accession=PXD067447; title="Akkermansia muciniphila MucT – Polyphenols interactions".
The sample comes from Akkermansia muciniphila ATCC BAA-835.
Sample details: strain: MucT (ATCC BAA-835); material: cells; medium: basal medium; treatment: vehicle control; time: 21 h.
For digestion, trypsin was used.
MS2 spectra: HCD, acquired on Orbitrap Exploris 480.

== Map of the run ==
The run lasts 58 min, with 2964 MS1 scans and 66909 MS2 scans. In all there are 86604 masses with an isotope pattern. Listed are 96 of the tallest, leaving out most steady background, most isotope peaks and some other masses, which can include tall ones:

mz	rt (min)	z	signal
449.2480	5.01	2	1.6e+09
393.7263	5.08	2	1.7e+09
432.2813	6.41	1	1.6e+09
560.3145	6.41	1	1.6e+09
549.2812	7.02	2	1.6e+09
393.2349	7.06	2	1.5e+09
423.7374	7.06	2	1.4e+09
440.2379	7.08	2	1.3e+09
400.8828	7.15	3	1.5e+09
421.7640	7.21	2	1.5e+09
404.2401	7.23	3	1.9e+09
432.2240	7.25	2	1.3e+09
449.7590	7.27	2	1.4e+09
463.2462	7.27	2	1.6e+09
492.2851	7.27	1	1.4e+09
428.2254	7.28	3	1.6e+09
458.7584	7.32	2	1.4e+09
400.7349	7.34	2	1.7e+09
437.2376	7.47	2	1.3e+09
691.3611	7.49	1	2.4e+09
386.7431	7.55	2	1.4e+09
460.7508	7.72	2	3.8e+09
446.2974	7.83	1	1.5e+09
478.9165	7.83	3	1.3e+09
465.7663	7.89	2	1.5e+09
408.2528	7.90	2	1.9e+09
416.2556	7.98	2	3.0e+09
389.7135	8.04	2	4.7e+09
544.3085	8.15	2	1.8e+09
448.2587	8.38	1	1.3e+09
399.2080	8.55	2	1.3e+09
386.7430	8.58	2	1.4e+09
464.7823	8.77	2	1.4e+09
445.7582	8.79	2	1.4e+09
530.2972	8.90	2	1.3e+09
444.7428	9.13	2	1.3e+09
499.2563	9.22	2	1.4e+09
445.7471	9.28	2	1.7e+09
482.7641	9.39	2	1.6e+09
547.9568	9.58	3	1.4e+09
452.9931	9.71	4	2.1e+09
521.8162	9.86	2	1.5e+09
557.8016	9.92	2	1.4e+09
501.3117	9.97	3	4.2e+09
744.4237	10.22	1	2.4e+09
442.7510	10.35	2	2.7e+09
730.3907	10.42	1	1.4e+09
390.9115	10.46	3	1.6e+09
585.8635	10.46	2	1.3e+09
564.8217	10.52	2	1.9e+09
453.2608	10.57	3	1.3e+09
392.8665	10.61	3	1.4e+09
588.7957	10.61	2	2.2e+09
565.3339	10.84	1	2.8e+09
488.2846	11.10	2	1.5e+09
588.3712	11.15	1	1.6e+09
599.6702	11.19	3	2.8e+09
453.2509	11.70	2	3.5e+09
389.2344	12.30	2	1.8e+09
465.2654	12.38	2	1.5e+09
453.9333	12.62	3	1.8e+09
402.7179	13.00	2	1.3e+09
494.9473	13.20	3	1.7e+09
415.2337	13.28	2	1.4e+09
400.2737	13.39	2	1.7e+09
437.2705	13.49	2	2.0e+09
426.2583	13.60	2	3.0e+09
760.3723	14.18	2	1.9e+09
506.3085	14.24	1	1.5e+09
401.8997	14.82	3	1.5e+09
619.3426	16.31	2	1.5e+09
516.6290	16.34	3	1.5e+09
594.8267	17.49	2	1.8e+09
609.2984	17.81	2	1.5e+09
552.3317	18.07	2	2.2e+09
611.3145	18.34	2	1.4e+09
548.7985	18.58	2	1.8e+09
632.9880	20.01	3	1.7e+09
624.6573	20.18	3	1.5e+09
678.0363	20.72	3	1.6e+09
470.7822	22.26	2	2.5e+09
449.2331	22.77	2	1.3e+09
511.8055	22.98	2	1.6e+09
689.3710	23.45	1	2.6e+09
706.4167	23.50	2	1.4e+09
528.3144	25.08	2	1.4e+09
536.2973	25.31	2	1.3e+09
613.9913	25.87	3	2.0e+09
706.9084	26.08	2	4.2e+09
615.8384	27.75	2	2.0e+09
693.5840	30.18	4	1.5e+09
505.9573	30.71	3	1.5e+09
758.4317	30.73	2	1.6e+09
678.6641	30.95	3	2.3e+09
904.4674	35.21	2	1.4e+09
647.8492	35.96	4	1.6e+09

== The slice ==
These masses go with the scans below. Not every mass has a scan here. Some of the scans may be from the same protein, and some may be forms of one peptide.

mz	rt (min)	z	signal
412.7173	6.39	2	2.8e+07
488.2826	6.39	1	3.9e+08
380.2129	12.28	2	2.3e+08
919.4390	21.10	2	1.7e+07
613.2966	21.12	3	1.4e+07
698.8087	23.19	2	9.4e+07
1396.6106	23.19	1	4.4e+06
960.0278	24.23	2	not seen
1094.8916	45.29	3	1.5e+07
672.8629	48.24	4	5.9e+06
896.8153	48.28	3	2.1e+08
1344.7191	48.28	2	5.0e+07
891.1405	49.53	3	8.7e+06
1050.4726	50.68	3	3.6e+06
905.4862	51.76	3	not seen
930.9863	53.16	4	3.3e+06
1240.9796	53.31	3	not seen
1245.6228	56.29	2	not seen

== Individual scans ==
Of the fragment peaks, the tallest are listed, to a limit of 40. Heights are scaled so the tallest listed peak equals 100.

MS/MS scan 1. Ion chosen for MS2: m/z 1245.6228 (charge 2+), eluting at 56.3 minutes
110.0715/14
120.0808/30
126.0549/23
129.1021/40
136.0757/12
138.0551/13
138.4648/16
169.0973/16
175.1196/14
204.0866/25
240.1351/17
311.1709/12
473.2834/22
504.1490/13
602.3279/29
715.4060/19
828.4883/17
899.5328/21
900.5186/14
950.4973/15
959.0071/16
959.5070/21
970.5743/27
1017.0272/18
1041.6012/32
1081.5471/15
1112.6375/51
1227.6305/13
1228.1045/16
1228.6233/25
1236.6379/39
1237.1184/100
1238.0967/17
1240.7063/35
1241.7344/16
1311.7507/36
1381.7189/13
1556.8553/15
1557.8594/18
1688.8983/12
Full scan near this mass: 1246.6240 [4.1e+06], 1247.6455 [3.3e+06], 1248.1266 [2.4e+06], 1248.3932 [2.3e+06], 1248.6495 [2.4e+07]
Peak labels: 175.1196 = y1 +R, 473.2834 = y4 +ANI, 602.3279 = y5 +E, 715.4060 = y6 +I, 828.4883 = y7 +L, 899.5328 = y8 +A, 970.5743 = y9 +A, 1041.6012 = y10 +A, 1112.6375 = y11 +A, 1311.7507 = y13 +AK, 1556.8553 = y15 +NM, 959.0071 = y18²⁺ +QTM, 950.4973 = y18-NH3²⁺, 1236.6379 = prec-H2O²⁺, 1237.1184 = prec-NH3²⁺, 959.5070 = y18²⁺ isotope, 1557.8594 = y15 isotope
Plausible peptides:
1. ESLEDQTMNMAKAAAALIEANIR (99%)

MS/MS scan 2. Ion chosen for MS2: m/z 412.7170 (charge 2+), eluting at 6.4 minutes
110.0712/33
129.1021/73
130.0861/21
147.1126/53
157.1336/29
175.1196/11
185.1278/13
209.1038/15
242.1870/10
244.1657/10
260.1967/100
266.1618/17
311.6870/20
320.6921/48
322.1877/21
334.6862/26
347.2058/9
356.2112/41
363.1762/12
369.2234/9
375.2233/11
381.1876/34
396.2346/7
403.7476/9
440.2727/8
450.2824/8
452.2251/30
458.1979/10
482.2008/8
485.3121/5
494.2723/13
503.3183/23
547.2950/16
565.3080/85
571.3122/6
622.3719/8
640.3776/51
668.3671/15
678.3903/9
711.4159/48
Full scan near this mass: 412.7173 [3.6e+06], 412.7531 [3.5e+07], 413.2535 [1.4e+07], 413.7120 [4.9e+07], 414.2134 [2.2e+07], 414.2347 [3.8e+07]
Peak labels: 147.1126 = y1 +K, 209.1038 = b2 +HA, 482.2008 = b5 +SGE, 129.1021 = y1-H2O, 130.0861 = y1-NH3, 110.0712 = immonium H
Plausible peptides:
1. HASGEPVK (90%)
Probably mixed in: IAHKDIK, 2+, precursor 412.75. Ions: 185.1278 = b2, 260.1967 = y2, 322.1877 = b3, 375.2233 = y3, 450.2824 = b4, 503.3183 = y4, 565.3080 = b5, 640.3776 = y5, 678.3903 = b6, 711.4159 = y6

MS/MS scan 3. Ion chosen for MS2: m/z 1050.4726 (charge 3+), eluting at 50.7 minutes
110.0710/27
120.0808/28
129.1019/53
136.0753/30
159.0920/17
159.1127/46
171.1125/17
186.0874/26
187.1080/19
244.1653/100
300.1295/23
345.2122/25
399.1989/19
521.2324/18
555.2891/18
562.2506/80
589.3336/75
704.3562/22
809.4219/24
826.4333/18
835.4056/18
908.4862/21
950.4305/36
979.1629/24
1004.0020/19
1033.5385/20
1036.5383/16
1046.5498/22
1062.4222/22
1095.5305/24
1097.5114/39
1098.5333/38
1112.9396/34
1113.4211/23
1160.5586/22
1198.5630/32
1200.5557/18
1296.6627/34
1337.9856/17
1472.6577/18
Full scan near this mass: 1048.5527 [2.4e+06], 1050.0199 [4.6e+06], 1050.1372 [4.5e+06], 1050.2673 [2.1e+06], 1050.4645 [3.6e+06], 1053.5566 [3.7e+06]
Peak labels: 244.1653 = y2 +PK, 345.2122 = y3 +T, 589.3336 = y5 +PF, 704.3562 = y6 +D, 835.4056 = y7 +M, 950.4305 = y8 +D, 1097.5114 = y9 +F, 1198.5630 = y10 +T, 1062.4222 = y18²⁺, 1112.9396 = y19²⁺ +T, 186.0874 = b2 +AN, 300.1295 = b3 +N, 399.1989 = b4 +V, 555.2891 = b6 +GV, 826.4333 = b9 +SLA, 129.1019 = y1-H2O, 809.4219 = b9-NH3, 908.4862 = b10-NH3, 159.1127 = VS-CO internal, 171.1125 = AV internal, 187.1080 = VS internal, 120.0808 = immonium F, 136.0753 = immonium Y, 159.0920 = immonium W
Plausible peptides:
1. ANNVGVSLAVTPCWCYGSETFDMDPFTPK (99%)

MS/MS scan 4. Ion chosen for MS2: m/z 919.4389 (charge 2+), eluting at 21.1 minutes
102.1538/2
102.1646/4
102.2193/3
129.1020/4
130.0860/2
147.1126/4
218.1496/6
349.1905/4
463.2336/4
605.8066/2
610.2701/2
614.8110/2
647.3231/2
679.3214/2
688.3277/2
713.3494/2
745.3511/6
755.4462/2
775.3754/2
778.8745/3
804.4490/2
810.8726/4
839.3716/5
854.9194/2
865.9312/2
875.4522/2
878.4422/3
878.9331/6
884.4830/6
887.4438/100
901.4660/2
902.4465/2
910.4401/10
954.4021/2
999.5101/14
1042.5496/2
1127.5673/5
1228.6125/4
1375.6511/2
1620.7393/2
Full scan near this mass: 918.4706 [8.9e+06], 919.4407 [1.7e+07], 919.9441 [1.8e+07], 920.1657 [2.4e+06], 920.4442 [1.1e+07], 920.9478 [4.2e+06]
Peak labels: 147.1126 = y1 +K, 218.1496 = y2 +A, 349.1905 = y3 +M, 463.2336 = y4 +N, 610.2701 = y5 +M(+15.99), 839.3716 = y7 +QT, 954.4021 = y8 +D, 755.4462 = b7, 884.4830 = b8 +E, 999.5101 = b9 +D, 1127.5673 = b10 +Q, 1228.6125 = b11 +T, 614.8110 = b11²⁺, 1375.6511 = b12 +M(+15.99), 688.3277 = b12²⁺, 745.3511 = b13²⁺ +N, 1620.7393 = b14 +M, 810.8726 = b14²⁺, 129.1020 = y1-H2O, 130.0860 = y1-NH3, 775.3754 = y7-CH4SO, 605.8066 = b11-H2O²⁺, 679.3214 = b12-H2O²⁺, 887.4438 = prec-CH4SO²⁺, 910.4401 = prec-H2O²⁺
Plausible peptides:
1. LGVRESLEDQTM(+15.99)NMAK (90%)

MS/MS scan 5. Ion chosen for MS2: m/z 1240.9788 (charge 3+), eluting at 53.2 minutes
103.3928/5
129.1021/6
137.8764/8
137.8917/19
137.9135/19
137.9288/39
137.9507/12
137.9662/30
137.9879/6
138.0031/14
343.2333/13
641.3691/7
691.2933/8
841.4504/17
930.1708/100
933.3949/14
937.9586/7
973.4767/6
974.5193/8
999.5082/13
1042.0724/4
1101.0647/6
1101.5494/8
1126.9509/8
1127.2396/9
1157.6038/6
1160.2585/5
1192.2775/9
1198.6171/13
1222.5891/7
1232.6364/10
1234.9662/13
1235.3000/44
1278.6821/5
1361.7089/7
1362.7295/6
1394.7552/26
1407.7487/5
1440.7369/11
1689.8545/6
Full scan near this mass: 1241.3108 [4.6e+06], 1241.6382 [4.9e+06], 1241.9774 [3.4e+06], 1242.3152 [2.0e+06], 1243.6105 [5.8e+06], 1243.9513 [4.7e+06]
Peak labels: 343.2333 = y3 +PVK, 1278.6821 = y12, 1407.7487 = y13 +E, 1361.7089 = y26²⁺, 999.5082 = b9, 937.9586 = b17²⁺, 973.4767 = b18²⁺ +A, 1101.0647 = b21²⁺ +AAL, 1157.6038 = b22²⁺ +I, 1689.8545 = b32²⁺, 129.1021 = y1-H2O, 1440.7369 = b27-NH3²⁺, 1234.9662 = prec-H2O³⁺, 1235.3000 = prec-NH3³⁺
Plausible peptides:
1. LGVRESLEDQTMNMAKAAAALIEANIRHASGEPVK (60%)

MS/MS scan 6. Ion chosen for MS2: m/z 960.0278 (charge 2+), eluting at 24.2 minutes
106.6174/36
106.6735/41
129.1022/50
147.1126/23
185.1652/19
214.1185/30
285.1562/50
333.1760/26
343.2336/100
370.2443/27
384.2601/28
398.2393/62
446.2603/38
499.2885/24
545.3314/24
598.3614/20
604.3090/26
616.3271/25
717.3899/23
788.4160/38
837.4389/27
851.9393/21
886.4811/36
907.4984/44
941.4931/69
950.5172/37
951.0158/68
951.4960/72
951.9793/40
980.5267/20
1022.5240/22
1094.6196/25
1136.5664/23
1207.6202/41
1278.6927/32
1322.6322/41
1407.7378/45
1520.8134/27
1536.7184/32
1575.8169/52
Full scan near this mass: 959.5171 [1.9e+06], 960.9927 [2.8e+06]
Peak labels: 147.1126 = y1 +K, 343.2336 = y3 +PV, 616.3271 = y6 +SGE, 980.5267 = y9 +RHA, 1278.6927 = y12 +ANI, 1407.7378 = y13 +E, 1520.8134 = y14 +I, 214.1185 = b3 +AAA, 285.1562 = b4 +A, 398.2393 = b5 +L, 1094.6196 = b11, 1575.8169 = b16, 788.4160 = b16²⁺, 886.4811 = b18²⁺ +PV, 129.1022 = y1-H2O, 370.2443 = a5, 950.5172 = prec-H2O²⁺, 951.0158 = prec-NH3²⁺
Plausible peptides:
1. AAAALIEANIRHASGEPVK selected as M+1 (99%)

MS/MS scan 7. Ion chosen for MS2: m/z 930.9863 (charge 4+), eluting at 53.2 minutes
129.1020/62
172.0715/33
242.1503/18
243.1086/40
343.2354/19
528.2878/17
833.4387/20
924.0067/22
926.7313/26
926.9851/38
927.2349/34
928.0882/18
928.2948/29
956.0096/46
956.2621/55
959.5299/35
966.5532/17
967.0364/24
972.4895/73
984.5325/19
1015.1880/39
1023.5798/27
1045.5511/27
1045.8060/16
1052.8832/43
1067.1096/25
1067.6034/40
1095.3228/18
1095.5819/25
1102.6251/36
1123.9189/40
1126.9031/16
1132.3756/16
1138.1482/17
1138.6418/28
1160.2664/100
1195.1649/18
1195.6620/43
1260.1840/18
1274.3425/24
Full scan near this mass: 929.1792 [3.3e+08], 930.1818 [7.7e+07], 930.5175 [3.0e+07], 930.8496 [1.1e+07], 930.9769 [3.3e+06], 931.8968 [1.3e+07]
Peak labels: 343.2354 = y3 +PVK, 924.0067 = y18²⁺, 959.5299 = y19²⁺ +A, 1023.5798 = y20²⁺ +K, 1126.9031 = b32³⁺, 129.1020 = y1-H2O, 926.7313 = prec-NH3⁴⁺, 926.9851 = prec-NH3⁴⁺ isotope, 927.2349 = prec-NH3⁴⁺ 2nd isotope
Plausible peptides:
1. LGVRESLEDQTMNMAKAAAALIEANIRHASGEPVK (60%)

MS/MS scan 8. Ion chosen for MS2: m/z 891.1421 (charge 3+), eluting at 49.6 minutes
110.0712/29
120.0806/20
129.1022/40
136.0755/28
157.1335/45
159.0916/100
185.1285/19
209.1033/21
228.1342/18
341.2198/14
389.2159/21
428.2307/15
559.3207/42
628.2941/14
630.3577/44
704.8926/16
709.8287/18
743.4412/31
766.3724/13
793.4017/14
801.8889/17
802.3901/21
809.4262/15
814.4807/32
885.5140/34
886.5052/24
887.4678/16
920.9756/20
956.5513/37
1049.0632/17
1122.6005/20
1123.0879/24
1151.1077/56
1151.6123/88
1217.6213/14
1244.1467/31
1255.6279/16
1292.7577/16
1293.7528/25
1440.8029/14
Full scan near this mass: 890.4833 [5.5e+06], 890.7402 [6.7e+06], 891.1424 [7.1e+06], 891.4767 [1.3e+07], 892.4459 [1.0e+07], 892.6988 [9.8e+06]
Peak labels: 389.2159 = y3 +NQK, 559.3207 = y5 +GL, 630.3577 = y6 +A, 743.4412 = y7 +L, 814.4807 = y8 +A, 885.5140 = y9 +A, 956.5513 = y10 +A, 1049.0632 = y21²⁺, 1122.6005 = y22²⁺ +F, 1151.1077 = y23²⁺ +G, 1244.1467 = y24²⁺ +W, 185.1285 = b2 +AI, 428.2307 = b4 +WG, 801.8889 = b15²⁺, 129.1022 = y1-H2O, 157.1335 = a2, 228.1342 = LN internal, 120.0806 = immonium F, 136.0755 = immonium Y, 159.0916 = immonium W, 802.3901 = b15²⁺ isotope, 1151.6123 = y23²⁺ isotope
Plausible peptides:
1. AIWGFN(-17.03)GTERPGAVYLAAALAGLNQK (35%)

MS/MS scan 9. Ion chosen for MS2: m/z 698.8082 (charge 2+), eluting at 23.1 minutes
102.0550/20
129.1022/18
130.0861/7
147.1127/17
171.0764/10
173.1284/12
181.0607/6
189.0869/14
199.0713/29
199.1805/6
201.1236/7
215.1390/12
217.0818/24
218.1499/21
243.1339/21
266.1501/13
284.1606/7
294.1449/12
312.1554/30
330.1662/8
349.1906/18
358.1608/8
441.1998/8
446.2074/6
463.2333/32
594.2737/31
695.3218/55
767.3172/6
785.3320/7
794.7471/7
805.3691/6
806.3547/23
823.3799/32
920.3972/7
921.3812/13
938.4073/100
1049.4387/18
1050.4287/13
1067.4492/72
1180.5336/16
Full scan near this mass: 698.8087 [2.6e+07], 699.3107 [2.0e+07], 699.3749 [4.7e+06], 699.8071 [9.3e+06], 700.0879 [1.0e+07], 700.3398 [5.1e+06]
Relative to scan 4, this peptide measures about 441.26 Da lighter. Shared peaks include scan 4's y1, y2, y3 and y4.
Peak labels: 147.1127 = y1 +K, 218.1499 = y2 +A, 349.1906 = y3 +M, 463.2333 = y4 +N, 594.2737 = y5 +M, 695.3218 = y6 +T, 823.3799 = y7 +Q, 938.4073 = y8 +D, 1067.4492 = y9 +E, 1180.5336 = y10 +L, 217.0818 = b2 +ES, 330.1662 = b3 +L, 129.1022 = y1-H2O, 130.0861 = y1-NH3, 201.1236 = y2-NH3, 446.2074 = y4-NH3, 805.3691 = y7-H2O, 806.3547 = y7-NH3, 920.3972 = y8-H2O, 921.3812 = y8-NH3, 1049.4387 = y9-H2O, 1050.4287 = y9-NH3, 199.0713 = b2-H2O, 312.1554 = b3-H2O, 441.1998 = b4-H2O, 785.3320 = b7-H2O, 102.0550 = a1, 189.0869 = a2, 215.1390 = LE-CO internal, 243.1339 = LE internal, 358.1608 = LED internal
Plausible peptides:
1. ESLEDQTMNMAK (99%)

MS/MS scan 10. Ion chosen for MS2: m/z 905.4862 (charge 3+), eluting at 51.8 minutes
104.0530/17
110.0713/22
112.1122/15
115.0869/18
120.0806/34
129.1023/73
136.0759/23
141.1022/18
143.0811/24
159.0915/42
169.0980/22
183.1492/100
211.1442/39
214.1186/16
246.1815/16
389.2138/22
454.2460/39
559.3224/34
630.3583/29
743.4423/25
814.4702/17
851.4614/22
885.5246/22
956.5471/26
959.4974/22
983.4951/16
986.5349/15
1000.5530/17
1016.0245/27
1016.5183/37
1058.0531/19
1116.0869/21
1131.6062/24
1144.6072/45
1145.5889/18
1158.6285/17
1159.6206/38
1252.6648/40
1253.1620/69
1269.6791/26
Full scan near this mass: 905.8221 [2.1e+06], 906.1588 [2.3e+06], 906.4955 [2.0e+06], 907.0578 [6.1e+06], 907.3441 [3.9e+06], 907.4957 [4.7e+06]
Peak labels: 389.2138 = y3 +NQK, 559.3224 = y5 +GL, 630.3583 = y6 +A, 743.4423 = y7 +L, 814.4702 = y8 +A, 885.5246 = y9 +A, 956.5471 = y10 +A, 1000.5530 = y20²⁺, 1159.6206 = y23²⁺ +GFN, 1252.6648 = y24²⁺ +W, 211.1442 = b2 +(+26.02)-AI, 454.2460 = b4 +WG, 129.1023 = y1-H2O, 183.1492 = a2, 115.0869 = AA-CO internal, 143.0811 = AA internal, 214.1186 = AAA internal, 120.0806 = immonium F, 136.0759 = immonium Y, 159.0915 = immonium W, 1253.1620 = y24²⁺ isotope
Plausible peptides:
1. (+26.02)-AIWGFNGTERPGAVYLAAALAGLNQK (40%)

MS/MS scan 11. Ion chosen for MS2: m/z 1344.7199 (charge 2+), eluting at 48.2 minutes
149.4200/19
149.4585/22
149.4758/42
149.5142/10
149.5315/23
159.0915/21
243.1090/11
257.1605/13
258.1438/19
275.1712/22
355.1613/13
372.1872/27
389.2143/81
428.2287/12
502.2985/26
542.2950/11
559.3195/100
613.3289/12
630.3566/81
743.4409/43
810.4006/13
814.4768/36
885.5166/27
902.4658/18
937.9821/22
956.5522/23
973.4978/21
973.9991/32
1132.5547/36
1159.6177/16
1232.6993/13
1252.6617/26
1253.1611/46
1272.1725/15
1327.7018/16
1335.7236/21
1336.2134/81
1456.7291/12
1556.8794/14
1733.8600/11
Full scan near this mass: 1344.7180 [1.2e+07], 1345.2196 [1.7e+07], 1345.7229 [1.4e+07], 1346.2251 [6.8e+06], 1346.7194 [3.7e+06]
Peak labels: 275.1712 = y2 +QK, 389.2143 = y3 +N, 502.2985 = y4 +L, 559.3195 = y5 +G, 630.3566 = y6 +A, 743.4409 = y7 +L, 814.4768 = y8 +A, 885.5166 = y9 +A, 956.5522 = y10 +A, 1232.6993 = y12 +YL, 1556.8794 = y16, 1159.6177 = y23²⁺, 1252.6617 = y24²⁺ +W, 428.2287 = b4, 1132.5547 = b10, 1456.7291 = b14, 810.4006 = b15²⁺ +Y, 902.4658 = b17²⁺ +LA, 937.9821 = b18²⁺ +A, 973.4978 = b19²⁺ +A, 257.1605 = y2-H2O, 258.1438 = y2-NH3, 372.1872 = y3-NH3, 542.2950 = y5-NH3, 613.3289 = y6-NH3, 1336.2134 = prec-NH3²⁺, 243.1090 = NQ internal, 159.0915 = immonium W, 973.9991 = b19²⁺ isotope, 1253.1611 = y24²⁺ isotope
Plausible peptides:
1. AIWGFNGTERPGAVYLAAALAGLNQK (99%)

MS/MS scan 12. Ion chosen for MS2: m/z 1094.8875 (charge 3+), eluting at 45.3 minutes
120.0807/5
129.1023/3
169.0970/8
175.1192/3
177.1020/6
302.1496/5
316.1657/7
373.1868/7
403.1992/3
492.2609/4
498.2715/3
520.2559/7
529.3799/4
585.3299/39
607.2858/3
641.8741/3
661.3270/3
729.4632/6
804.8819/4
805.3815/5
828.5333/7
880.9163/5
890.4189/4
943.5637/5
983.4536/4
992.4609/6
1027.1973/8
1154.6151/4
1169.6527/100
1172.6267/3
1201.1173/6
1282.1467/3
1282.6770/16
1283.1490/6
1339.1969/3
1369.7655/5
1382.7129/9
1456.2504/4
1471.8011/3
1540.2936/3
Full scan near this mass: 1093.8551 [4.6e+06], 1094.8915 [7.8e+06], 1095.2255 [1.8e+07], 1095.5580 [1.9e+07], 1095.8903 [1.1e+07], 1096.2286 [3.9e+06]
Peak labels: 175.1192 = y1 +R, 529.3799 = y4 +KIL, 729.4632 = y6 +AE, 828.5333 = y7 +V, 943.5637 = y8 +D, 1169.6527 = y10 +PE, 585.3299 = y10²⁺, 641.8741 = y11²⁺ +I, 1369.7655 = y12 +S, 1282.1467 = y23²⁺, 302.1496 = b3 +GFP, 373.1868 = b4 +A, 520.2559 = b5 +F, 607.2858 = b6 +S, 992.4609 = b19-NH3²⁺, 177.1020 = a2, 492.2609 = a5, 169.0970 = PA internal, 316.1657 = FPA internal, 403.1992 = PAFS internal, 120.0807 = immonium F
Plausible peptides:
1. GFPAFSIYGKDVQDATDTSIPEDVAEKILR (90%)

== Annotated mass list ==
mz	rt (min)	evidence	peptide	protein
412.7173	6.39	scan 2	HASGEPVK	fucI
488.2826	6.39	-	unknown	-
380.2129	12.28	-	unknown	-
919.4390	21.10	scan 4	LGVRESLEDQTM(+15.99)NMAK	fucI
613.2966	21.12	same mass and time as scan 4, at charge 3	LGVRESLEDQTM(+15.99)NMAK	fucI
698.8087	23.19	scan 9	ESLEDQTMNMAK	fucI
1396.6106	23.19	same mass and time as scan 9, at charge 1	ESLEDQTMNMAK	fucI
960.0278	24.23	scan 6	AAAALIEANIRHASGEPVK selected as M+1	fucI
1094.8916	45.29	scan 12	GFPAFSIYGKDVQDATDTSIPEDVAEKILR	fucI
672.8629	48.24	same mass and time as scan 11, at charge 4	AIWGFNGTERPGAVYLAAALAGLNQK	fucI
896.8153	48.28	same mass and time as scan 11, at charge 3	AIWGFNGTERPGAVYLAAALAGLNQK	fucI
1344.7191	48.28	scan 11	AIWGFNGTERPGAVYLAAALAGLNQK	fucI
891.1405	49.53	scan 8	AIWGFN(-17.03)GTERPGAVYLAAALAGLNQK (only a guess)	fucI, if the peptide is right
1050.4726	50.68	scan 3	ANNVGVSLAVTPCWCYGSETFDMDPFTPK	fucI
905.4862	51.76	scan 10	(+26.02)-AIWGFNGTERPGAVYLAAALAGLNQK (only a guess)	fucI, if the peptide is right
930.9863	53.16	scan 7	LGVRESLEDQTMNMAKAAAALIEANIRHASGEPVK (uncertain)	fucI, if the peptide is right
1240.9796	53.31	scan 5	LGVRESLEDQTMNMAKAAAALIEANIRHASGEPVK (uncertain)	fucI, if the peptide is right
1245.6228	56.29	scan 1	ESLEDQTMNMAKAAAALIEANIR	fucI

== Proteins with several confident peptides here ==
- Scans 1, 2, 3, 4, 6, 9, 11 and 12: 8 peptides of L-fucose isomerase (fucI, B2UN39). These scans cover residues 19-53 and 76-160 of its 592 residues. Scans 5, 7, 8 and 10 may belong here too.